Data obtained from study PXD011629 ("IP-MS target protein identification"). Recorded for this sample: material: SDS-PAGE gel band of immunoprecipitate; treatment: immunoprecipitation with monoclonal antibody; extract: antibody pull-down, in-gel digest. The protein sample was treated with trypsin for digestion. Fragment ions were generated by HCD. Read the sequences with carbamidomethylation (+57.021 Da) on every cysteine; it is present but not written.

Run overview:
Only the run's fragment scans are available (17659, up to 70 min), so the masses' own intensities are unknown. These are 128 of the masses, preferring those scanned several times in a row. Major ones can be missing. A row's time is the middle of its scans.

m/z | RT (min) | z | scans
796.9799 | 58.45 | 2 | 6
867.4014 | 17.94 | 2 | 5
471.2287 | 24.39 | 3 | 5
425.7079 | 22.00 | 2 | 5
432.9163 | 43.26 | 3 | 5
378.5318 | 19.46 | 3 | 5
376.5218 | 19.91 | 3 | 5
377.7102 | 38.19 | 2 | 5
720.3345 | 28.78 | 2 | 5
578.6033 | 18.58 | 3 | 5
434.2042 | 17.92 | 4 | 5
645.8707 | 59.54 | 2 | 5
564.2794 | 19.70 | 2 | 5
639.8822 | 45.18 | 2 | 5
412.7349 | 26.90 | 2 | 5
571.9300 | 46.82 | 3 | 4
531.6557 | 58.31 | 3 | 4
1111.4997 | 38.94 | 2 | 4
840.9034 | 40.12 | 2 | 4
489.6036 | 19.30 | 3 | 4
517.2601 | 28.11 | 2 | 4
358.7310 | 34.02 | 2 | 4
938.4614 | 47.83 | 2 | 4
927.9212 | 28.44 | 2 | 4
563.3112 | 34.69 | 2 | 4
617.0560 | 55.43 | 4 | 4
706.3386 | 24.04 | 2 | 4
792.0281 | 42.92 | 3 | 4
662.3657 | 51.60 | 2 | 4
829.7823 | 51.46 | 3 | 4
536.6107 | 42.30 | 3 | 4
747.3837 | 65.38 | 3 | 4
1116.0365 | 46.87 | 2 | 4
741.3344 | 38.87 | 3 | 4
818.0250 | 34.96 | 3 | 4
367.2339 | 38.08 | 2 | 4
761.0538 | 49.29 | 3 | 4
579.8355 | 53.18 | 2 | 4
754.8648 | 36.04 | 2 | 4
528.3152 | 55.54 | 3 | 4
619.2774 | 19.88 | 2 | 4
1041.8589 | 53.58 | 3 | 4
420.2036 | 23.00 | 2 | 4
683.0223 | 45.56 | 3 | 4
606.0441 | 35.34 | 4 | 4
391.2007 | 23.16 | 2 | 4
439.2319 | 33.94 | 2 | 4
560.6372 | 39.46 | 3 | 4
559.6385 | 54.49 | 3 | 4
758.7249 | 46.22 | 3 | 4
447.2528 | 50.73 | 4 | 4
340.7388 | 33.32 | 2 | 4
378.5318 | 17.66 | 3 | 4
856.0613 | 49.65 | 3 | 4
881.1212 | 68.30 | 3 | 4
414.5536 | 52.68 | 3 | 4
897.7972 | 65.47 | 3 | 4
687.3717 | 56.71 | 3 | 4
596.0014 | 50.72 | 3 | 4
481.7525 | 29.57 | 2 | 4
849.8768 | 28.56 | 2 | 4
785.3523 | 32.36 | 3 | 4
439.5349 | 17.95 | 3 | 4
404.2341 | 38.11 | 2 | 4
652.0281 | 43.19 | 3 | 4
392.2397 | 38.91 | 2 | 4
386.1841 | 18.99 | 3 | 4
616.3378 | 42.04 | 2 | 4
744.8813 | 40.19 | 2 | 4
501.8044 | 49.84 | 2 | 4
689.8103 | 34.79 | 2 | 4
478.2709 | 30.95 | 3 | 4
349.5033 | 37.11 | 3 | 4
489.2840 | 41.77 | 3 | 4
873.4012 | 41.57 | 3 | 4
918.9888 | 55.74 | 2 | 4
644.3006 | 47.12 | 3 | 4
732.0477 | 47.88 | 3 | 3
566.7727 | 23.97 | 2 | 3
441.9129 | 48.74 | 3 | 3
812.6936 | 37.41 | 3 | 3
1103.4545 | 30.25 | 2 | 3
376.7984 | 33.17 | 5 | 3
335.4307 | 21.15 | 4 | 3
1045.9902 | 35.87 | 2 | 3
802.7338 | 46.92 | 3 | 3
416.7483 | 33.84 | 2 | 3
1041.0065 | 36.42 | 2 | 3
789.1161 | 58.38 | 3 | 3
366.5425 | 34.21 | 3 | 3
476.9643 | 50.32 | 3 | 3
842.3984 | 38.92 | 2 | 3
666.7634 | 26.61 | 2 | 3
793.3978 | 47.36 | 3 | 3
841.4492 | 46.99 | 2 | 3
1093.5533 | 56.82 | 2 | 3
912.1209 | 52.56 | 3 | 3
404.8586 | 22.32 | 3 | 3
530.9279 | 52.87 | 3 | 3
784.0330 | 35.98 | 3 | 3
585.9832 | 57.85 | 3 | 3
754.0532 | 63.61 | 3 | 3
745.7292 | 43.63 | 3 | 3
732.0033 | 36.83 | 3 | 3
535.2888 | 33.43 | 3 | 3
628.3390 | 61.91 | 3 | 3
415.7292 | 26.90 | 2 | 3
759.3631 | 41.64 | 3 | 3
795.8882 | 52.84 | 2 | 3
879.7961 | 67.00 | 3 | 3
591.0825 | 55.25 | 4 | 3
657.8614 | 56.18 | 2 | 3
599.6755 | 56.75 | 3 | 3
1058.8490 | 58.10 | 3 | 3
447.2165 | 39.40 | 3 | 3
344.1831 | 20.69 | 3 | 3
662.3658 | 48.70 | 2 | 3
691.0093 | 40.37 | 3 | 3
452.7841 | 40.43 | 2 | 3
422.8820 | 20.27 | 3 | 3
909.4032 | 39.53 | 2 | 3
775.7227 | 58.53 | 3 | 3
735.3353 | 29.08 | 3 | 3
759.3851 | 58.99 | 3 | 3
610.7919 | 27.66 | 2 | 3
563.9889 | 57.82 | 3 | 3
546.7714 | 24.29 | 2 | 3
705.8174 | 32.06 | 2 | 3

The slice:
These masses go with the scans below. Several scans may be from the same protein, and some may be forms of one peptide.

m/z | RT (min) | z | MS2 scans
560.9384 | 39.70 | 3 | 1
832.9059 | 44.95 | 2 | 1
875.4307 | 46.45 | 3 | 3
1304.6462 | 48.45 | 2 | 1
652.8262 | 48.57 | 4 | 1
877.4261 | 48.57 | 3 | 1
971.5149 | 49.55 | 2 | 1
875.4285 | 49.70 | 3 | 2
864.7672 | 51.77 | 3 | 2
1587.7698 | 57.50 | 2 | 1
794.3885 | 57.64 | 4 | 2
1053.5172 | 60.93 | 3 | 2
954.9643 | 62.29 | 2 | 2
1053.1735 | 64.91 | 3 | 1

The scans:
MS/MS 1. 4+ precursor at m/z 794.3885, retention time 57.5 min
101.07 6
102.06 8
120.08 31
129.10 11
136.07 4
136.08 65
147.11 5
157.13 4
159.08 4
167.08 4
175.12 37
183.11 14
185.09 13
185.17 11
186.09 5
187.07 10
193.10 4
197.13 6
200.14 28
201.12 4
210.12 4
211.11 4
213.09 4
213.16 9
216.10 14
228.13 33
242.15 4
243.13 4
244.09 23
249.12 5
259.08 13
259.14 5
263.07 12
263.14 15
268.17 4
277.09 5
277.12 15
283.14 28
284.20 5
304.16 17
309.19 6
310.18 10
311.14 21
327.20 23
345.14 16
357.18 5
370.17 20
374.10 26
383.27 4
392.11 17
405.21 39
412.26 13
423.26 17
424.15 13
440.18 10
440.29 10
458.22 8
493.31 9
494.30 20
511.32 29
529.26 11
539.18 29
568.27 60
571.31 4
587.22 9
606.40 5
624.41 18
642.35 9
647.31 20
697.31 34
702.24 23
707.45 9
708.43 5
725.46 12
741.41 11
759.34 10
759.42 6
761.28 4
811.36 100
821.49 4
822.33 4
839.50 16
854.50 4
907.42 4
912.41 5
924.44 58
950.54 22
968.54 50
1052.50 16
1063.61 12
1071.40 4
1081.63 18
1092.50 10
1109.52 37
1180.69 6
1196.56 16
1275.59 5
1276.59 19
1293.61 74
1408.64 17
Best hit: QVVIALTGGELVYFEM[Oxidation]DPSGQLNEYTER, 99%
Source protein: Splicing factor 3B subunit 3 (SF3B3, Q15393, Homo sapiens)
Peak assignments:
- a1, 101.07
- immonium E, 102.06
- immonium F, 120.08
- immonium Y, 136.08
- int(TG), 159.08
- int(PS-H2O), 167.08
- y1, 175.12
- int(PS), 185.09
- int(VI-CO), 185.17
- int(GQ), 186.09
- int(GE), 187.07
- a2, 200.14
- b2-H2O, 210.12
- b2-NH3, 211.11
- int(DP), 213.09
- int(VI), 213.16
- int(TGG), 216.10
- b2, 228.13
- int(QL), 242.15
- int(EL), 243.13
- int(NE), 244.09
- int(FE-CO), 249.12
- int(EM[Oxidation]-H2O), 259.08
- int(M[Oxidation]D), 263.07
- int(VY), 263.14
- int(EM[Oxidation]), 277.09
- int(FE), 277.12
- int(YF-CO), 283.14
- int(VIA), 284.20
- y2, 304.16
- b3-H2O, 309.19
- b3-NH3, 310.18
- int(YF), 311.14
- b3, 327.20
- int(TGGE), 345.14
- int(LNE), 357.18
- int(PSGQ), 370.17
- int(EM[Oxidation]D-H2O), 374.10
- int(VVIA), 383.27
- int(EM[Oxidation]D), 392.11
- y3, 405.21
- b4-NH3, 423.26
- int(FEM[Oxidation]), 424.15
- int(YFE), 440.18
- b4, 440.29
- b5-H2O, 493.31
- b5-NH3, 494.30
- b5, 511.32
- int(FEM[Oxidation]D), 539.18
- y4, 568.27
- int(YFEM[Oxidation]), 587.22
- b6-H2O, 606.40
- b6, 624.41
- y11++, 647.31
- y5, 697.31
- b7-H2O, 707.45
- b7-NH3, 708.43
- b7, 725.46
- y6, 811.36
- b9-H2O, 821.49
- b9, 839.50
- y7-NH3, 907.42
- y7, 924.44
- b10-H2O, 950.54
- b10, 968.54
- y8, 1052.50
- b11-H2O, 1063.61
- b11, 1081.63
- y9-NH3, 1092.50
- y9, 1109.52
- b12, 1180.69
- y10, 1196.56
- y11-H2O, 1275.59
- y11-NH3, 1276.59
- y11, 1293.61
- y12, 1408.64

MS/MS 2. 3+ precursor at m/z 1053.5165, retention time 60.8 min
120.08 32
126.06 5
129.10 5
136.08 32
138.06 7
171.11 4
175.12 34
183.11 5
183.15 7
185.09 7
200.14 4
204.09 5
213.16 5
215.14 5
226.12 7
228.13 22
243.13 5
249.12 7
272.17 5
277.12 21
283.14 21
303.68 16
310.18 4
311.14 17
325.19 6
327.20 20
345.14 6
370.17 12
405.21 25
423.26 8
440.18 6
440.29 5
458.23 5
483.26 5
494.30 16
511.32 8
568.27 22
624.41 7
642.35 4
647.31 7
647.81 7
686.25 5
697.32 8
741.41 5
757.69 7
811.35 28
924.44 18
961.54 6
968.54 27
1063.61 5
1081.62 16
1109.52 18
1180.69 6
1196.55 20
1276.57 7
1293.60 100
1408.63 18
Against scan 1, this peptide measures about 16.00 Da lighter. Recurring here: that scan's y5, y6, y7, y9, y10, y11, y11++ and y12.
Best hit: QVVIALTGGELVYFEMDPSGQLNEYTER, 99%
Source protein: Splicing factor 3B subunit 3 (SF3B3, Q15393, Homo sapiens)
Peak assignments:
- immonium F, 120.08
- immonium Y, 136.08
- y1, 175.12
- int(PS), 185.09
- a2, 200.14
- int(VI), 213.16
- int(LT), 215.14
- b2, 228.13
- int(EL), 243.13
- int(FE-CO), 249.12
- int(FE), 277.12
- int(YF-CO), 283.14
- b3-NH3, 310.18
- int(YF), 311.14
- b3, 327.20
- int(TGGE), 345.14
- int(PSGQ), 370.17
- y3, 405.21
- b4-NH3, 423.26
- int(YFE), 440.18
- b4, 440.29
- int(PSGQL), 483.26
- b5-NH3, 494.30
- b5, 511.32
- y4, 568.27
- b6, 624.41
- y11++, 647.31
- y11++ isotope, 647.81
- y5, 697.32
- y6, 811.35
- y7, 924.44
- b10, 968.54
- b11-H2O, 1063.61
- b11, 1081.62
- y9, 1109.52
- b12, 1180.69
- y10, 1196.55
- y11-NH3, 1276.57
- y11, 1293.60
- y12, 1408.63

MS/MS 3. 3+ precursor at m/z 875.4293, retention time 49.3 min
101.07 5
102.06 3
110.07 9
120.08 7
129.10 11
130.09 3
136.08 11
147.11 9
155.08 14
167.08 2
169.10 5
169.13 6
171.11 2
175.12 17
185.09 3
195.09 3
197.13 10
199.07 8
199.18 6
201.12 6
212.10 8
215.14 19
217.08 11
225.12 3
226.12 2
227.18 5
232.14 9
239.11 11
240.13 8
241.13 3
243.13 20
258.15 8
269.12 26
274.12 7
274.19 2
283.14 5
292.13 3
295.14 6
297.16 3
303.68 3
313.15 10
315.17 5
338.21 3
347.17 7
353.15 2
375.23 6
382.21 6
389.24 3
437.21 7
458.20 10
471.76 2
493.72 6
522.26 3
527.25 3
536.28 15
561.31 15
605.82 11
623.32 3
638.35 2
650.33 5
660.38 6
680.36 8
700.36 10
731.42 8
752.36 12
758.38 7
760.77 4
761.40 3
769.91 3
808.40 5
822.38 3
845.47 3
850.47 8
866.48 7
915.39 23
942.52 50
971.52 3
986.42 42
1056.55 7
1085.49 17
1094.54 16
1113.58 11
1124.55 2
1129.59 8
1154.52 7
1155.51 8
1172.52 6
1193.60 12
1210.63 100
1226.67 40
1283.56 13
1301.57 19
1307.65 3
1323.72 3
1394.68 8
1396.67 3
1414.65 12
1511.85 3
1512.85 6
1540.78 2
Best hit: HGLEVSEM[Dioxidation]AVSELPGNPNAVWTVR, 90%
Source protein: Splicing factor 3B subunit 3 (SF3B3, Q15393, Homo sapiens)
Peak assignments:
- immonium E, 102.06
- immonium H, 110.07
- int(PG), 155.08
- int(GL), 171.11
- y1, 175.12
- b2, 195.09
- int(SE-H2O), 199.07
- int(TV), 201.12
- int(NP), 212.10
- int(LE-CO), 215.14
- int(SE), 217.08
- int(LE-H2O), 225.12
- int(AVS-H2O), 240.13
- int(LE), 243.13
- int(AVS), 258.15
- int(PGN), 269.12
- y2, 274.19
- int(PNA), 283.14
- y3, 375.23
- int(LPGN), 382.21
- b4, 437.21
- b8++, 458.20
- y8++, 471.76
- b9++, 493.72
- b5, 536.28
- y4, 561.31
- y11++, 605.82
- b6, 623.32
- y5, 660.38
- y6, 731.42
- b7, 752.36
- y14-H2O++, 761.40
- y7, 845.47
- b8, 915.39
- y8, 942.52
- b9, 986.42
- y9, 1056.55
- b10, 1085.49
- y20++, 1094.54
- y10, 1113.58
- b11-H2O, 1154.52
- b11-H2O isotope, 1155.51
- b11, 1172.52
- y11-NH3, 1193.60
- y11, 1210.63
- b12-H2O, 1283.56
- b12, 1301.57
- y12, 1323.72
- b13, 1414.65

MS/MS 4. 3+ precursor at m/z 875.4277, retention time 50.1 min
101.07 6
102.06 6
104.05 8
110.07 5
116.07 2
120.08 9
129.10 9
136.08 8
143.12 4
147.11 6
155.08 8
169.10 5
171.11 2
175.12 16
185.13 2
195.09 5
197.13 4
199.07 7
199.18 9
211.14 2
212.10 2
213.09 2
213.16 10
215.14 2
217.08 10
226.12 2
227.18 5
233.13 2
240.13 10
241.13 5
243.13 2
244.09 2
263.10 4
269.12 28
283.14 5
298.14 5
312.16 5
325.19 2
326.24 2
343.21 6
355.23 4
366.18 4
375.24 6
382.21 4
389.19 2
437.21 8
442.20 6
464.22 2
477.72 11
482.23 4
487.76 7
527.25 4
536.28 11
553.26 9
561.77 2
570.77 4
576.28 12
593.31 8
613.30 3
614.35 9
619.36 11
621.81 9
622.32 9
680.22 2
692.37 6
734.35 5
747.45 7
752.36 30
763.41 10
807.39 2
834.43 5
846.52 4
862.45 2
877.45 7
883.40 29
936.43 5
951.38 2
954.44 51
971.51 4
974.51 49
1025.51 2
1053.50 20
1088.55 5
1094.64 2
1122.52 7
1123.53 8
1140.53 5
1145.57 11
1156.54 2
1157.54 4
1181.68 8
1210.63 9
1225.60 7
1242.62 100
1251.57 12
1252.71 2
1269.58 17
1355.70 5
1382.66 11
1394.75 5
Same precursor as scan 3. A modification may sit on another residue here, which would move the fragments between the two sites. Shared peaks include scan 3's b2, b4, b5, b7, y1 and y3.
Best hit: HGLEVSEMAVSELPGNPNAVW[Dioxidation]TVR, 90%
Source protein: Splicing factor 3B subunit 3 (SF3B3, Q15393, Homo sapiens)
Peak assignments:
- immonium E, 102.06
- immonium M, 104.05
- immonium H, 110.07
- int(GL-CO), 143.12
- int(PG), 155.08
- int(GL), 171.11
- y1, 175.12
- b2, 195.09
- int(SE-H2O), 199.07
- int(LP), 211.14
- int(NP), 212.10
- int(LE-CO), 215.14
- int(SE), 217.08
- int(LE), 243.13
- int(PGN), 269.12
- int(PNA), 283.14
- int(PGNP), 366.18
- y3, 375.24
- y6++, 382.21
- int(AVW[Dioxidation]), 389.19
- b4, 437.21
- b8++, 442.20
- b9++, 477.72
- y8++, 487.76
- b10++, 527.25
- b5, 536.28
- b11-H2O++, 561.77
- b11++, 570.77
- y4-NH3, 576.28
- y4, 593.31
- y11-NH3++, 613.30
- y11++, 621.81
- y11++ isotope, 622.32
- y5, 692.37
- b7-H2O, 734.35
- b7, 752.36
- y6, 763.41
- y16-H2O++, 862.45
- y7, 877.45
- b8, 883.40
- b9-H2O, 936.43
- b9, 954.44
- y8, 974.51
- a10, 1025.51
- b10, 1053.50
- y9, 1088.55
- b11-H2O, 1122.52
- b11-H2O isotope, 1123.53
- b11, 1140.53
- y10, 1145.57
- y11, 1242.62
- b12-H2O, 1251.57
- b12, 1269.58
- y12, 1355.70
- b13, 1382.66

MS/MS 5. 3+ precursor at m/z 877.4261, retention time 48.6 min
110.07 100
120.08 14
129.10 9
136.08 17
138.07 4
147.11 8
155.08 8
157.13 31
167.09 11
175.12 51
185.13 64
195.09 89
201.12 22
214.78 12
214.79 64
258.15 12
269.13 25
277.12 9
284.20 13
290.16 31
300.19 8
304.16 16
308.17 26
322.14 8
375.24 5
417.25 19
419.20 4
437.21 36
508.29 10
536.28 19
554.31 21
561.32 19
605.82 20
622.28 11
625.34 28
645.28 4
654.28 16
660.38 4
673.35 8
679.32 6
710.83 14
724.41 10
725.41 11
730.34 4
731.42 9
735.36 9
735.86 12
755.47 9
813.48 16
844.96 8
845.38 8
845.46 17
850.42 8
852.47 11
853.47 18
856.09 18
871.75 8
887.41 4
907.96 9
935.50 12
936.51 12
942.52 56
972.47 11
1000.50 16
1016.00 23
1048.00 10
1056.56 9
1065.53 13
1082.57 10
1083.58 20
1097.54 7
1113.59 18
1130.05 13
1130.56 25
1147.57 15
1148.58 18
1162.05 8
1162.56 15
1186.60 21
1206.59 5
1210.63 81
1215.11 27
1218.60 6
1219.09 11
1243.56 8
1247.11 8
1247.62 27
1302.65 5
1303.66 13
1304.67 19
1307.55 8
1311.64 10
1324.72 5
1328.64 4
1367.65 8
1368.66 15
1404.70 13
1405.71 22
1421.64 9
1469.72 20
Compared with scan 3, this peptide measures about 5.99 Da heavier. Recurring here: that scan's y5, y6, y7, y8, y9, y10, y11 and y11++. Moved by the same mass, divided by the ion's charge: scan 3's b12 to 1307.55, y20++ to 1097.54.
Best hit: HGLEVSEM[Oxidation]AVSELPGNPNAVWTVR and a sodium ion in place of a proton (+21.982 Da), position not fixed by the fragments, 90%
Source protein: Splicing factor 3B subunit 3 (SF3B3, Q15393, Homo sapiens)
Peak assignments:
- immonium H, 110.07
- a2, 167.09
- y1, 175.12
- b2, 195.09
- int(AVS), 258.15
- int(PGN), 269.13
- b3-H2O, 290.16
- b3, 308.17
- y3, 375.24
- b4-H2O, 419.20
- b4, 437.21
- a5, 508.29
- b5, 536.28
- y4, 561.32
- y11++, 605.82
- b12-H2O++, 645.28
- b12++, 654.28
- y5, 660.38
- b13++, 710.83
- y6, 731.42
- y7, 845.46
- p-CH4SO+++, 856.09
- p-NH3+++, 871.75
- y8, 942.52
- y19-CH4SO++, 1016.00
- y19++, 1048.00
- y9, 1056.56
- y20-CH4SO++, 1065.53
- y20++, 1097.54
- y10, 1113.59
- y21-CH4SO++, 1130.05
- y21-CH4SO++ isotope, 1130.56
- y21++, 1162.05
- y21++ isotope, 1162.56
- y22-CH4SO++, 1186.60
- y11, 1210.63
- y23-CH4SO++, 1215.11
- y22++, 1218.60
- b12-CH4SO, 1243.56
- y23++, 1247.11
- b12, 1307.55

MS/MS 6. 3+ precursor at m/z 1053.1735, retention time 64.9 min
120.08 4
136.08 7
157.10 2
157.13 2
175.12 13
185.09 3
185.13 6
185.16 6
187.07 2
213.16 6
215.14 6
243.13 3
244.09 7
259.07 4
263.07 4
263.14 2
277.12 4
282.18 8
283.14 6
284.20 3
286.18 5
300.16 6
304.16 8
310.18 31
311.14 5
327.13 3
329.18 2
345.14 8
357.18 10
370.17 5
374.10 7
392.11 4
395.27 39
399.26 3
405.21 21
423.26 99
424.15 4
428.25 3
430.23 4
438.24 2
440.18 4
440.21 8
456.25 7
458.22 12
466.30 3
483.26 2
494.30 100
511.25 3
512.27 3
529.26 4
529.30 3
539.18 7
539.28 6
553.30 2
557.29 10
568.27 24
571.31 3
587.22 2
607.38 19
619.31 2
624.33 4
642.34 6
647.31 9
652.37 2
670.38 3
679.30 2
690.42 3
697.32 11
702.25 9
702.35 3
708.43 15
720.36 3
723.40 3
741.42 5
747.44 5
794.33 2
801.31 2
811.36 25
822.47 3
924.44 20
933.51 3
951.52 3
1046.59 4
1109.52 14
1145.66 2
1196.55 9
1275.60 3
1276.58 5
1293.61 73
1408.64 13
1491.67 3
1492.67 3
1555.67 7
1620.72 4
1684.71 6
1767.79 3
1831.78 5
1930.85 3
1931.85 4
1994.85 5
Relative to scan 1, the neutral mass is about 17.03 Da lighter. The peaks in common include that scan's y5, y6, y7, y9, y10, y11, y11++ and y12. Shifted by that mass: scan 1's b3 to 310.18, b4 to 423.26, b5 to 494.30, b6 to 607.38, b7 to 708.43.
Best hit: [Gln->pyro-Glu]-QVVIALTGGELVYFEM[Oxidation]DPSGQLNEYTER, 99%
Source protein: Splicing factor 3B subunit 3 (SF3B3, Q15393, Homo sapiens)
Peak assignments:
- immonium F, 120.08
- immonium Y, 136.08
- int(PS-CO), 157.10
- int(IA-CO), 157.13
- y1, 175.12
- int(PS), 185.09
- int(IA), 185.13
- int(VI-CO), 185.16
- int(GE), 187.07
- int(VI), 213.16
- int(LT), 215.14
- int(EL), 243.13
- int(NE), 244.09
- int(M[Oxidation]D), 263.07
- int(VY), 263.14
- int(FE), 277.12
- a3, 282.18
- int(YF-CO), 283.14
- int(VIA), 284.20
- int(ALT), 286.18
- int(GEL), 300.16
- y2, 304.16
- b3, 310.18
- int(YF), 311.14
- int(LTGG), 329.18
- int(TGGE), 345.14
- int(LNE), 357.18
- int(PSGQ), 370.17
- int(EM[Oxidation]D-H2O), 374.10
- int(EM[Oxidation]D), 392.11
- a4, 395.27
- int(IALT), 399.26
- y3, 405.21
- b4, 423.26
- int(FEM[Oxidation]), 424.15
- int(YFE), 440.18
- a5, 466.30
- int(PSGQL), 483.26
- b5, 494.30
- int(FEM[Oxidation]D), 539.18
- y4, 568.27
- int(YFEM[Oxidation]), 587.22
- b6, 607.38
- y11++, 647.31
- y5-H2O, 679.30
- b7-H2O, 690.42
- y5, 697.32
- b7, 708.43
- b8-H2O, 747.44
- y6-NH3, 794.33
- y6, 811.36
- b9, 822.47
- y7, 924.44
- b10-H2O, 933.51
- b10, 951.52
- b11-H2O, 1046.59
- y9, 1109.52
- b12-H2O, 1145.66
- y10, 1196.55
- y11-H2O, 1275.60
- y11-NH3, 1276.58
- y11, 1293.61
- y12, 1408.64
- y13-CH4SO, 1491.67
- y13-CH4SO isotope, 1492.67
- y13, 1555.67
- y14-CH4SO, 1620.72
- y14, 1684.71
- y15-CH4SO, 1767.79
- y15, 1831.78
- y16-CH4SO, 1930.85
- y16-CH4SO isotope, 1931.85
- y16, 1994.85

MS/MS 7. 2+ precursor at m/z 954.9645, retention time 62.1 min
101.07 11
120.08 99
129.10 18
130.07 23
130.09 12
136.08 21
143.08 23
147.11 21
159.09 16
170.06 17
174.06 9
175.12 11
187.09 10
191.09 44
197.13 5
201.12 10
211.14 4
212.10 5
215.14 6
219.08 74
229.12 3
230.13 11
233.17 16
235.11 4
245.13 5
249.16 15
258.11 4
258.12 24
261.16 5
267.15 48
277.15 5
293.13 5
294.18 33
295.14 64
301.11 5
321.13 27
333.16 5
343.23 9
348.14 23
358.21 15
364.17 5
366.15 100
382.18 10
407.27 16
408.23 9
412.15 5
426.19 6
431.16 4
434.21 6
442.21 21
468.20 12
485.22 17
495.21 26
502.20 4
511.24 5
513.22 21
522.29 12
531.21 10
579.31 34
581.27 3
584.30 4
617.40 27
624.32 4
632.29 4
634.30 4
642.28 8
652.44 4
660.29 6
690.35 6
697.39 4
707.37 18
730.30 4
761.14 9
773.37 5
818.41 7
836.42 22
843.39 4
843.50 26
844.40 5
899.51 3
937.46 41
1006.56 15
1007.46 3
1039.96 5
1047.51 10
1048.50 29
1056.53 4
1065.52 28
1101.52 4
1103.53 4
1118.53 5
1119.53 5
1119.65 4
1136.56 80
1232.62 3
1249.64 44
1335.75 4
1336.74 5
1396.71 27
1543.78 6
Best hit: SMFFFLAQTEQGDIFK, 99%
Source protein: Splicing factor 3B subunit 3 (SF3B3, Q15393, Homo sapiens)
Peak assignments:
- immonium Q, 101.07
- immonium F, 120.08
- y1-H2O, 129.10
- y1-NH3, 130.09
- y1, 147.11
- a2, 191.09
- int(DI-CO), 201.12
- b2, 219.08
- int(DI), 229.12
- int(FL-CO), 233.17
- int(EQ), 258.11
- int(FL), 261.16
- int(FF-CO), 267.15
- y2-NH3, 277.15
- y2, 294.18
- int(FF), 295.14
- int(QGD), 301.11
- b3-H2O, 348.14
- b3, 366.15
- y3, 407.27
- int(FFL), 408.23
- int(MFF), 426.19
- int(FFF), 442.21
- a4, 485.22
- b4-H2O, 495.21
- b4, 513.22
- y4, 522.29
- y5, 579.31
- a5, 632.29
- b5-H2O, 642.28
- b5, 660.29
- y6-NH3, 690.35
- y6, 707.37
- b6, 773.37
- y7-H2O, 818.41
- y7, 836.42
- y8, 937.46
- y9-H2O, 1047.51
- y9-NH3, 1048.50
- y9, 1065.52
- y10-NH3, 1119.53
- y10, 1136.56
- y11-NH3, 1232.62
- y11, 1249.64
- y12, 1396.71
- y13, 1543.78

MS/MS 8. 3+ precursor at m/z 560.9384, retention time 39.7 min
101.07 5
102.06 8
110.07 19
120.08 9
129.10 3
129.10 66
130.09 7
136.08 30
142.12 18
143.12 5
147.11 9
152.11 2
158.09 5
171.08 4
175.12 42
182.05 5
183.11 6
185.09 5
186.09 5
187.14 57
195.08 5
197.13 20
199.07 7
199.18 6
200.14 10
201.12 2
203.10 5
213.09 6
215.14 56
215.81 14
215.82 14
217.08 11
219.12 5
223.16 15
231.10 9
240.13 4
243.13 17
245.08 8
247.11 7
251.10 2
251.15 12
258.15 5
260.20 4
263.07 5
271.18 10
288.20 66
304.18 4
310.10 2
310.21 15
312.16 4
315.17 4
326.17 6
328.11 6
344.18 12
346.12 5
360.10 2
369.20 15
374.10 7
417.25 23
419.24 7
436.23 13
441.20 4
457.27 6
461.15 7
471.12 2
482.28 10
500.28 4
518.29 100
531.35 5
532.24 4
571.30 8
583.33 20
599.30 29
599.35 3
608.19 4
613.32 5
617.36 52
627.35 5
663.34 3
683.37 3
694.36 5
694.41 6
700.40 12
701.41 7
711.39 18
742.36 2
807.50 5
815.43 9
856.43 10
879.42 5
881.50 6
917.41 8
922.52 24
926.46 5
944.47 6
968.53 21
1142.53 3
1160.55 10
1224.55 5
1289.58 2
Best hit: ITLETDEDM[Oxidation]VTEIR, 99%
Source protein: Splicing factor 3B subunit 3 (SF3B3, Q15393, Homo sapiens)
Peak assignments:
- immonium E, 102.06
- y1-NH3, 158.09
- y1, 175.12
- a2, 187.14
- b2-H2O, 197.13
- b2, 215.14
- y2-NH3, 271.18
- y2, 288.20
- b3-H2O, 310.21
- int(TLE-H2O), 326.17
- int(ETD-H2O), 328.11
- int(TLE), 344.18
- int(ETD), 346.12
- int(DED), 360.10
- y3, 417.25
- b4, 457.27
- int(TDED), 461.15
- y4-H2O, 500.28
- y4, 518.29
- y5-H2O, 599.35
- y5, 617.36
- y6-CH4SO, 700.40
- y7-CH4SO, 815.43
- y7, 879.42
- b8, 917.41
- y8-CH4SO, 944.47
- y10-CH4SO, 1160.55
- y10, 1224.55
- y11-CH4SO, 1289.58
Looks chimeric with: HIANYISGIQTIGHR (3+), giving b2 251.15, y3 369.20, b4 436.23, y4 482.28, y5 583.33, b5 599.30, y6 711.39, b8 856.43, y8 881.50, y9 968.53

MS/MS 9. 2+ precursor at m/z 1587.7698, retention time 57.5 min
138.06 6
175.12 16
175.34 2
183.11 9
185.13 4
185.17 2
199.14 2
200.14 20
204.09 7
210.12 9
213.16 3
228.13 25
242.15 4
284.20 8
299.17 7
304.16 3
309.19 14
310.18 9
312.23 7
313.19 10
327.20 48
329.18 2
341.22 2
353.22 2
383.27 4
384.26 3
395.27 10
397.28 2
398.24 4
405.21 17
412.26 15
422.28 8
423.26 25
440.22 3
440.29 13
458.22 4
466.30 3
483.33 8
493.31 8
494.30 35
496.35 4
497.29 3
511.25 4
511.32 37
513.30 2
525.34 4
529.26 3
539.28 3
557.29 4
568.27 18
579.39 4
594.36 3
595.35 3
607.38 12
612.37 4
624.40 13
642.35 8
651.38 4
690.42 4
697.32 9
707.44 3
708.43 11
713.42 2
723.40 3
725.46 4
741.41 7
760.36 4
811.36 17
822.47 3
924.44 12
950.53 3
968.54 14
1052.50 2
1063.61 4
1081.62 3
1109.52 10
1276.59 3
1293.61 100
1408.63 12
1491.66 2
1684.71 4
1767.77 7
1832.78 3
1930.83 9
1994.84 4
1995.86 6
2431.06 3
Same neutral mass as scan 1, in a different charge state and at about the same time. The peaks in common include that scan's y4, y5, y6, y7, y8, y9, y11 and y12.
Best hit: QVVIALTGGELVYFEM[Oxidation]DPSGQLNEYTER, 99%
Source protein: Splicing factor 3B subunit 3 (SF3B3, Q15393, Homo sapiens)
Peak assignments:
- y1, 175.12
- int(IA), 185.13
- int(VI-CO), 185.17
- int(VV), 199.14
- a2, 200.14
- b2-H2O, 210.12
- int(VI), 213.16
- b2, 228.13
- int(QL), 242.15
- int(VIA), 284.20
- int(GQL), 299.17
- y2, 304.16
- b3-H2O, 309.19
- b3-NH3, 310.18
- int(VVI), 312.23
- b3, 327.20
- int(LTGG), 329.18
- int(VVIA), 383.27
- int(VIAL), 397.28
- y3, 405.21
- b4-H2O, 422.28
- b4-NH3, 423.26
- b4, 440.29
- a5, 483.33
- b5-H2O, 493.31
- b5-NH3, 494.30
- b5, 511.32
- y4, 568.27
- b6-NH3, 607.38
- b6, 624.40
- y5, 697.32
- b7-H2O, 707.44
- b7-NH3, 708.43
- b7, 725.46
- y6, 811.36
- b9-NH3, 822.47
- y7, 924.44
- b10-H2O, 950.53
- b10, 968.54
- y8, 1052.50
- b11-H2O, 1063.61
- b11, 1081.62
- y9, 1109.52
- y11-NH3, 1276.59
- y11, 1293.61
- y12, 1408.63
- y14, 1684.71
- y16, 1994.84
- y16 isotope, 1995.86

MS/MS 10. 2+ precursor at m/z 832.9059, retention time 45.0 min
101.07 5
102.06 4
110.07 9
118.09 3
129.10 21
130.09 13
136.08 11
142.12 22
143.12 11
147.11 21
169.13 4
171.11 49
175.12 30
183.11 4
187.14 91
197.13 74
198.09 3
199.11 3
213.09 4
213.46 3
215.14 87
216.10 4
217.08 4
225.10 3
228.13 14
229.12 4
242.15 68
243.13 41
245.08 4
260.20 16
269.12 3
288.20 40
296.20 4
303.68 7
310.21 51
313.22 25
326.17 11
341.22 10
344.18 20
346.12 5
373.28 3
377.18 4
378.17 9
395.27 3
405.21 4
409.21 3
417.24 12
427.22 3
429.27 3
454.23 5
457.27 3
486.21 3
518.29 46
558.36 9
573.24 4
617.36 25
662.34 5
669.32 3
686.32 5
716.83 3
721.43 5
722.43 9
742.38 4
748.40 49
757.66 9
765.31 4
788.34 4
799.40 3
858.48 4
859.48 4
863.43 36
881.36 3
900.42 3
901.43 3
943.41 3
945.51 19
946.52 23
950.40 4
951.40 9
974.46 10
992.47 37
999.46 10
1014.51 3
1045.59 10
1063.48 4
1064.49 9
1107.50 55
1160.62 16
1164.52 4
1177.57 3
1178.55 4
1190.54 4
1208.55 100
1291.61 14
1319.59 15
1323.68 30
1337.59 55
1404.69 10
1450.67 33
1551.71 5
Relative to scan 8, the neutral mass is about 16.00 Da lighter. Shared peaks include that scan's b2, b4, y1, y2, y3, y4 and y5. Shifted by that mass: that scan's y7 to 863.43, y10 to 1208.55.
Best hit: ITLETDEDMVTEIR, 99%
Source protein: Splicing factor 3B subunit 3 (SF3B3, Q15393, Homo sapiens)
Peak assignments:
- immonium E, 102.06
- y1, 175.12
- a2, 187.14
- b2-H2O, 197.13
- b2, 215.14
- int(TD), 217.08
- int(LE), 243.13
- int(DE), 245.08
- y2, 288.20
- b3-H2O, 310.21
- int(TLE-H2O), 326.17
- int(TLE), 344.18
- int(ETD), 346.12
- y3, 417.24
- a4, 429.27
- b4, 457.27
- y4, 518.29
- y5, 617.36
- y12-H2O++, 716.83
- y6, 748.40
- y7, 863.43
- y8-H2O, 974.46
- y8, 992.47
- y9, 1107.50
- y10-H2O, 1190.54
- y10, 1208.55
- y11-H2O, 1319.59
- y11, 1337.59
- y12, 1450.67
- y13, 1551.71

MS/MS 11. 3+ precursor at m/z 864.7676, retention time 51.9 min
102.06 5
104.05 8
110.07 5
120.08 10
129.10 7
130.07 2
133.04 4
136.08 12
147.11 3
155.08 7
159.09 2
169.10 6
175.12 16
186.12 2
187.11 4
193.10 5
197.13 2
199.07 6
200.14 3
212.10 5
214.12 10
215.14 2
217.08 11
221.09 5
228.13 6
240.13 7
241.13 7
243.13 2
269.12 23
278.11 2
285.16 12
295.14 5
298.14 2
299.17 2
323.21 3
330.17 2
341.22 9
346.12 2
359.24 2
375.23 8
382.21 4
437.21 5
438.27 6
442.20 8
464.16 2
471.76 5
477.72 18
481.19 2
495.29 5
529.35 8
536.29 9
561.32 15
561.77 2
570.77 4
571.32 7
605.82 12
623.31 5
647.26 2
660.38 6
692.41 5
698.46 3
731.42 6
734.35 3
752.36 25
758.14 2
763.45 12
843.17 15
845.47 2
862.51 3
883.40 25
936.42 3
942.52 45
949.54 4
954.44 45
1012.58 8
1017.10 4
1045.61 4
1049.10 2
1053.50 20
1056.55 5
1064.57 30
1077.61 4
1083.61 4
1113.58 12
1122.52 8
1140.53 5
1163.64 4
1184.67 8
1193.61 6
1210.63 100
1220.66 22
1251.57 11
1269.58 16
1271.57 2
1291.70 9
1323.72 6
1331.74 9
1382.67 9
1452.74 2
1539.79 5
Compared with scan 4, the neutral mass is about 31.98 Da lighter. The peaks in common include that scan's b9++, b10, b11, b11++, b12, b13, y1 and y3. Moved by the same mass: scan 4's y4 to 561.32, y5 to 660.38, y6 to 731.42, y7 to 845.47, y8 to 942.52.
Best hit: HGLEVSEMAVSELPGNPNAVWTVR, 99%
Source protein: Splicing factor 3B subunit 3 (SF3B3, Q15393, Homo sapiens)
Peak assignments:
- immonium E, 102.06
- immonium M, 104.05
- immonium H, 110.07
- int(PG), 155.08
- immonium W, 159.09
- int(VS-H2O), 169.10
- y1, 175.12
- int(VS), 187.11
- int(SE-H2O), 199.07
- int(NP), 212.10
- int(LE-CO), 215.14
- int(SE), 217.08
- int(LE), 243.13
- int(PGN), 269.12
- int(NAV), 285.16
- int(SEL), 330.17
- y3, 375.23
- int(LPGN), 382.21
- b4, 437.21
- b8++, 442.20
- y8++, 471.76
- b9++, 477.72
- b5, 536.29
- y4, 561.32
- b11-H2O++, 561.77
- b11++, 570.77
- y11++, 605.82
- b6, 623.31
- y5, 660.38
- y6, 731.42
- b7-H2O, 734.35
- b7, 752.36
- y7, 845.47
- b8, 883.40
- b9-H2O, 936.42
- y8, 942.52
- b9, 954.44
- b10, 1053.50
- y9, 1056.55
- y10, 1113.58
- b11-H2O, 1122.52
- b11, 1140.53
- y11-NH3, 1193.61
- y11, 1210.63
- b12-H2O, 1251.57
- b12, 1269.58
- y12, 1323.72
- b13, 1382.67
- y14, 1539.79

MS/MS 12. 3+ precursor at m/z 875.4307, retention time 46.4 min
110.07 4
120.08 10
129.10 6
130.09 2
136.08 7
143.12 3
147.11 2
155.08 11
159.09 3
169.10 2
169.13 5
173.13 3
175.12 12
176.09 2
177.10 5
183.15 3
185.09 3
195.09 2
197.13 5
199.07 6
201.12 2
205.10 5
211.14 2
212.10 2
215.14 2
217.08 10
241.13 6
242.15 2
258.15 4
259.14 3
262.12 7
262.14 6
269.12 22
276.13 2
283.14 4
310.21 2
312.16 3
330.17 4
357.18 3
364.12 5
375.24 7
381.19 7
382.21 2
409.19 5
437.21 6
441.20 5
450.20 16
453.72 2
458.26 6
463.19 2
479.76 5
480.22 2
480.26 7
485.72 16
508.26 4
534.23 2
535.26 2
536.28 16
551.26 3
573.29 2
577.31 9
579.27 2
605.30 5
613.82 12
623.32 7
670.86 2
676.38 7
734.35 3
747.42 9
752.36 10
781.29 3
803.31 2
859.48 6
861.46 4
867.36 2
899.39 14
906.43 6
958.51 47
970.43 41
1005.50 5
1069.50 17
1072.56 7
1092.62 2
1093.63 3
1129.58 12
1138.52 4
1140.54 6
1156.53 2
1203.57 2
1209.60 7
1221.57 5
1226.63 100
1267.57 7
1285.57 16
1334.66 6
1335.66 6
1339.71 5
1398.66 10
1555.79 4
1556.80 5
Relative to scan 5, the neutral mass is about 5.99 Da lighter. The peaks in common include that scan's b2, b4, b5, y1 and y3.
Best hit: HGLEVSEM[Oxidation]AVSELPGNPNAVW[Oxidation]TVR, 90%
Source protein: Splicing factor 3B subunit 3 (SF3B3, Q15393, Homo sapiens)
Peak assignments:
- immonium H, 110.07
- int(PG), 155.08
- immonium W, 159.09
- int(TV-CO), 173.13
- y1, 175.12
- int(LP-CO), 183.15
- b2, 195.09
- int(SE-H2O), 199.07
- int(TV), 201.12
- int(LP), 211.14
- int(NP), 212.10
- int(SE), 217.08
- int(AVS), 258.15
- int(PGN), 269.12
- int(PNA), 283.14
- int(SEL-H2O), 312.16
- int(SEL), 330.17
- int(SEM[Oxidation]), 364.12
- y3, 375.24
- int(LPGN), 382.21
- b4, 437.21
- b8-H2O++, 441.20
- b8++, 450.20
- y8++, 479.76
- int(PGNPN), 480.22
- b9++, 485.72
- b10++, 535.26
- b5, 536.28
- int(PGNPNA), 551.26
- y4, 577.31
- b6-H2O, 605.30
- y11++, 613.82
- b6, 623.32
- y5, 676.38
- b7-H2O, 734.35
- y6, 747.42
- b7, 752.36
- y7, 861.46
- b8, 899.39
- b9-CH4SO, 906.43
- y8, 958.51
- b9, 970.43
- b10-CH4SO, 1005.50
- b10, 1069.50
- y9, 1072.56
- y10, 1129.58
- b11-H2O, 1138.52
- b11, 1156.53
- y11-NH3, 1209.60
- b12-CH4SO, 1221.57
- y11, 1226.63
- b12-H2O, 1267.57
- b12, 1285.57
- b13-CH4SO, 1334.66
- b13-CH4SO isotope, 1335.66
- y12, 1339.71
- b13, 1398.66
- y14, 1555.79
- y14 isotope, 1556.80

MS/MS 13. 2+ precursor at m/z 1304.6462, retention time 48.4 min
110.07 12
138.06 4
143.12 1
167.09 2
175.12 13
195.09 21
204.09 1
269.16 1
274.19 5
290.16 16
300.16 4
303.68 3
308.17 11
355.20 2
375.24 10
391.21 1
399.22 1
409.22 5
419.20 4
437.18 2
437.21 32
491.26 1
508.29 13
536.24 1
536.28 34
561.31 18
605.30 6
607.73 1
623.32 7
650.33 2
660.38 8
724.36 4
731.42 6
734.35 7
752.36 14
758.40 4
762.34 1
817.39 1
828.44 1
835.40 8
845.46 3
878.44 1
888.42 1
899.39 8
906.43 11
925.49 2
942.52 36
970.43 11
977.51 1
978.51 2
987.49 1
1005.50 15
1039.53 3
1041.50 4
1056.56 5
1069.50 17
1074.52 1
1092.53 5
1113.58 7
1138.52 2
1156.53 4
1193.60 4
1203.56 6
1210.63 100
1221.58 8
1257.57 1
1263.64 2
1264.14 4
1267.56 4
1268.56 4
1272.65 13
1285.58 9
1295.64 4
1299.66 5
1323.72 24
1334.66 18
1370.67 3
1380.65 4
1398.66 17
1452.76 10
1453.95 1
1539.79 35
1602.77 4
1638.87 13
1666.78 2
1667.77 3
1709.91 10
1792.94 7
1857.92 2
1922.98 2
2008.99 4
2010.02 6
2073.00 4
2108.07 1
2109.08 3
Against scan 12, this peptide measures about 15.99 Da lighter. Recurring here: scan 12's b8, b9, b10, b11, b12, b13, y1 and y3. Shifted by that mass: scan 12's y4 to 561.31, y5 to 660.38, y6 to 731.42, y7 to 845.46, y8 to 942.52.
Best hit: HGLEVSEM[Oxidation]AVSELPGNPNAVWTVR, 99%
Source protein: Splicing factor 3B subunit 3 (SF3B3, Q15393, Homo sapiens)
Peak assignments:
- immonium H, 110.07
- a2, 167.09
- y1, 175.12
- b2, 195.09
- y2, 274.19
- b3-H2O, 290.16
- int(GLE), 300.16
- b3, 308.17
- y3, 375.24
- int(GLEV), 399.22
- a4, 409.22
- b4-H2O, 419.20
- b4, 437.21
- a5, 508.29
- b5, 536.28
- y4, 561.31
- b6-H2O, 605.30
- b6, 623.32
- y5, 660.38
- a7, 724.36
- y6, 731.42
- b7-H2O, 734.35
- b7, 752.36
- y7-NH3, 828.44
- b8-CH4SO, 835.40
- y7, 845.46
- b8, 899.39
- b9-CH4SO, 906.43
- y8-NH3, 925.49
- y8, 942.52
- b9, 970.43
- b10-CH4SO, 1005.50
- y9-NH3, 1039.53
- a10, 1041.50
- y9, 1056.56
- b10, 1069.50
- b11-CH4SO, 1092.53
- y10, 1113.58
- b11-H2O, 1138.52
- b11, 1156.53
- y11-NH3, 1193.60
- y11, 1210.63
- b12-CH4SO, 1221.58
- a12, 1257.57
- b12-H2O, 1267.56
- b12-H2O isotope, 1268.56
- p-CH4SO++, 1272.65
- b12, 1285.58
- p-H2O++, 1295.64
- y12, 1323.72
- b13-CH4SO, 1334.66
- a13, 1370.67
- b13-H2O, 1380.65
- b13, 1398.66
- y13, 1452.76
- y14, 1539.79
- b16-CH4SO, 1602.77
- y15, 1638.87
- b16, 1666.78
- y16, 1709.91
- y17-CH4SO, 1792.94
- y19, 2073.00
- y20-CH4SO, 2108.07
- y20-CH4SO isotope, 2109.08

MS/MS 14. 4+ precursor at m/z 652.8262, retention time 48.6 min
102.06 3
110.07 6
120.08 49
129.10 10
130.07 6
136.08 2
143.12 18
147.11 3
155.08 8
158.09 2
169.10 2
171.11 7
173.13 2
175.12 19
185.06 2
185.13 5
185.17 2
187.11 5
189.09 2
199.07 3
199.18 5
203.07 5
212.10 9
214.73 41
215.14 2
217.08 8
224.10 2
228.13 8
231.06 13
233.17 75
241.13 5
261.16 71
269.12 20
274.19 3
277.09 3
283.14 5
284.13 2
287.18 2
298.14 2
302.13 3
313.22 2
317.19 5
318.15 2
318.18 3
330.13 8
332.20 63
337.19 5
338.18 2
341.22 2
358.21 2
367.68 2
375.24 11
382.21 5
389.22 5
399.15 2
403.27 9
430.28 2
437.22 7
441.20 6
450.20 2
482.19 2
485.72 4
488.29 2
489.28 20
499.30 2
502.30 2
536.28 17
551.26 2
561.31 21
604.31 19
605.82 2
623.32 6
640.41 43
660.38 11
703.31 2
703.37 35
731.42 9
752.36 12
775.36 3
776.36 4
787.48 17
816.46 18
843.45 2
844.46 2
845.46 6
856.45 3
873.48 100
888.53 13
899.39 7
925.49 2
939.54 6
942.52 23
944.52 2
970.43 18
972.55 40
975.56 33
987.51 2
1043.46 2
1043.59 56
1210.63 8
The same neutral mass as scan 13, at another charge and at about the same time. Recurring here: scan 13's y2, y3, y4, y5, y6, y7, y8 and y11.
Best hit: HGLEVSEM[Oxidation]AVSELPGNPNAVWTVR, 99%
Source protein: Splicing factor 3B subunit 3 (SF3B3, Q15393, Homo sapiens)
Peak assignments:
- immonium E, 102.06
- immonium H, 110.07
- y1-NH3, 158.09
- y1, 175.12
- y2, 274.19
- y3-NH3, 358.21
- b7-H2O++, 367.68
- y3, 375.24
- b4, 437.22
- b8-H2O++, 441.20
- b8++, 450.20
- b9++, 485.72
- b5, 536.28
- y4, 561.31
- y11++, 605.82
- b6, 623.32
- y5, 660.38
- y6, 731.42
- b7, 752.36
- y7, 845.46
- b8, 899.39
- y8-NH3, 925.49
- y8, 942.52
- b9, 970.43
- y11, 1210.63
Looks chimeric with: FLAVGLVDNTVR (2+), giving b2 261.16, b3 332.20, b5 488.29, y4 489.28, y5 604.31, y6 703.37, y7 816.46, y8 873.48, y9 972.55, y10 1043.59

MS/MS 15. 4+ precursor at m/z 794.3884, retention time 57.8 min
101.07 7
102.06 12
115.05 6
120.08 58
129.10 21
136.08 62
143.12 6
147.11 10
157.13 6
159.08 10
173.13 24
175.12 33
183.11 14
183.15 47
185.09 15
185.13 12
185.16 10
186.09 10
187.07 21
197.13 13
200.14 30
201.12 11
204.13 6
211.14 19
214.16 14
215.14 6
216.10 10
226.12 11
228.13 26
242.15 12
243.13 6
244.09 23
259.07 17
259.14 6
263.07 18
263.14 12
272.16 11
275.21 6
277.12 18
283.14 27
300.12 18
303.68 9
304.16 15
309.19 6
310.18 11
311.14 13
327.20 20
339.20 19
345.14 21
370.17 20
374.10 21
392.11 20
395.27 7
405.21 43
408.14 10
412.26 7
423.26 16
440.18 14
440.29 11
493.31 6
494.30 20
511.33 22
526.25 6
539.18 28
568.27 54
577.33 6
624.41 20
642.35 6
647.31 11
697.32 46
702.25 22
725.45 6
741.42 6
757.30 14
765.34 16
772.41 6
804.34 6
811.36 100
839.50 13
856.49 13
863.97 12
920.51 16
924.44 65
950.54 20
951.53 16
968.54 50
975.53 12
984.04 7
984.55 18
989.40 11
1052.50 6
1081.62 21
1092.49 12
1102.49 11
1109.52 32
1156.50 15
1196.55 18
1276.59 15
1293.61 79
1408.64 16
The same precursor as scan 1 and at about the same time. Shared peaks include that scan's y6, y7, y8, y9, y10, y11, y11++ and y12.
Best hit: QVVIALTGGELVYFEM[Oxidation]DPSGQLNEYTER, 99%
Source protein: Splicing factor 3B subunit 3 (SF3B3, Q15393, Homo sapiens)
Peak assignments:
- a1, 101.07
- immonium E, 102.06
- int(GG), 115.05
- immonium F, 120.08
- immonium Y, 136.08
- int(IA-CO), 157.13
- int(TG), 159.08
- y1, 175.12
- int(PS), 185.09
- int(IA), 185.13
- int(GQ), 186.09
- int(GE), 187.07
- int(LT-H2O), 197.13
- a2, 200.14
- int(QL-CO), 214.16
- int(LT), 215.14
- int(TGG), 216.10
- b2, 228.13
- int(QL), 242.15
- int(EL), 243.13
- int(NE), 244.09
- int(M[Oxidation]D), 263.07
- int(VY), 263.14
- int(LTG), 272.16
- int(FE), 277.12
- int(YF-CO), 283.14
- int(DPS), 300.12
- y2, 304.16
- b3-H2O, 309.19
- b3-NH3, 310.18
- int(YF), 311.14
- b3, 327.20
- int(TGGE), 345.14
- int(PSGQ), 370.17
- int(EM[Oxidation]D-H2O), 374.10
- int(EM[Oxidation]D), 392.11
- y3, 405.21
- b4-NH3, 423.26
- int(YFE), 440.18
- b4, 440.29
- b5-H2O, 493.31
- b5-NH3, 494.30
- b5, 511.33
- int(FEM[Oxidation]D), 539.18
- y4, 568.27
- b6, 624.41
- y11++, 647.31
- y5, 697.32
- b7, 725.45
- y6, 811.36
- b9, 839.50
- y7, 924.44
- b10-H2O, 950.54
- b10, 968.54
- y16-NH3++, 989.40
- y8, 1052.50
- b11, 1081.62
- y9-NH3, 1092.49
- y9, 1109.52
- y10, 1196.55
- y11-NH3, 1276.59
- y11, 1293.61
- y12, 1408.64

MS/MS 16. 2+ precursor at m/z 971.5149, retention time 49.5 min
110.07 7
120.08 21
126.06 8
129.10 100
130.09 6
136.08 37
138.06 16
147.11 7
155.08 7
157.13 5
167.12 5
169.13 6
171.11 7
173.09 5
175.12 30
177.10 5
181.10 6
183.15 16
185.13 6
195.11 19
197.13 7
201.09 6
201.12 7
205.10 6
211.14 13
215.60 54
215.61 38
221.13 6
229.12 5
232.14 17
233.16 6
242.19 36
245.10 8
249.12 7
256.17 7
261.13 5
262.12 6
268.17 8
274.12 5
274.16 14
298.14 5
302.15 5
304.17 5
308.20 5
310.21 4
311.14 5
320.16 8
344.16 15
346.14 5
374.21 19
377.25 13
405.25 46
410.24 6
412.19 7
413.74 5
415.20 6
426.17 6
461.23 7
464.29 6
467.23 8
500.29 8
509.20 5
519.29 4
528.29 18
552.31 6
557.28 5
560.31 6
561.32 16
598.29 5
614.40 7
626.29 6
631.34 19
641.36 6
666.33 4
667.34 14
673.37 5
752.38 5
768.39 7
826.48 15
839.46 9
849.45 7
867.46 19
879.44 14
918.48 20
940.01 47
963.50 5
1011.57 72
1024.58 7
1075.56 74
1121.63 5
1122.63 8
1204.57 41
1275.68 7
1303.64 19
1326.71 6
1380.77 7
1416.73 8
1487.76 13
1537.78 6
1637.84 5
Best hit: LKYFDTVPVAAAM[Oxidation]CVLK, 99%
Source protein: Splicing factor 3B subunit 3 (SF3B3, Q15393, Homo sapiens)
Peak assignments:
- immonium F, 120.08
- y1-H2O, 129.10
- y1-NH3, 130.09
- immonium Y, 136.08
- y1, 147.11
- b2, 242.19
- int(PVA), 268.17
- a3, 377.25
- b3, 405.25
- int(PVAAA), 410.24
- int(YFD), 426.17
- y4, 519.29
- b4, 552.31
- int(PVAAAM[Oxidation]), 557.28
- y5, 666.33
- b5, 667.34
- y6-CH4SO, 673.37
- b6, 768.39
- a7, 839.46
- b7-H2O, 849.45
- b7, 867.46
- y8, 879.44
- y10-CH4SO, 1011.57
- y10, 1075.56
- y12, 1275.68
- y13-CH4SO, 1326.71
- y14, 1537.78

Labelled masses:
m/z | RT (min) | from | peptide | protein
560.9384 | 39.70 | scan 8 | ITLETDEDM[Oxidation]VTEIR | SF3B3
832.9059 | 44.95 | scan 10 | ITLETDEDMVTEIR | SF3B3
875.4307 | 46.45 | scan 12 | HGLEVSEM[Oxidation]AVSELPGNPNAVW[Oxidation]TVR | SF3B3
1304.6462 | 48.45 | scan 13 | HGLEVSEM[Oxidation]AVSELPGNPNAVWTVR | SF3B3
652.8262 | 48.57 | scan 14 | HGLEVSEM[Oxidation]AVSELPGNPNAVWTVR | SF3B3
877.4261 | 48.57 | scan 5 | HGLEVSEM[Oxidation]AVSELPGNPNAVWTVR plus a sodium ion in place of a proton (+21.982 Da), site not determined | SF3B3
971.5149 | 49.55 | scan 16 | LKYFDTVPVAAAM[Oxidation]CVLK | SF3B3
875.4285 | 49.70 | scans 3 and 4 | HGLEVSEM[Dioxidation]AVSELPGNPNAVWTVR | SF3B3
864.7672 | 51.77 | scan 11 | HGLEVSEMAVSELPGNPNAVWTVR | SF3B3
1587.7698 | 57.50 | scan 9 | QVVIALTGGELVYFEM[Oxidation]DPSGQLNEYTER | SF3B3
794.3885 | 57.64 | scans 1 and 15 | QVVIALTGGELVYFEM[Oxidation]DPSGQLNEYTER | SF3B3
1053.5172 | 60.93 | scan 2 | QVVIALTGGELVYFEMDPSGQLNEYTER | SF3B3
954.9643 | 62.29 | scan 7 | SMFFFLAQTEQGDIFK | SF3B3
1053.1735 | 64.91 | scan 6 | [Gln->pyro-Glu]-QVVIALTGGELVYFEM[Oxidation]DPSGQLNEYTER | SF3B3

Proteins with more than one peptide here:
- Scans 1, 2, 3, 4, 5, 6, 7, 8, 9, 10, 11, 12, 13, 14, 15 and 16: 5 peptides of Splicing factor 3B subunit 3 (SF3B3, Q15393, Homo sapiens). These scans cover residues 297-343, 440-463 and 553-580 of its 1217 residues.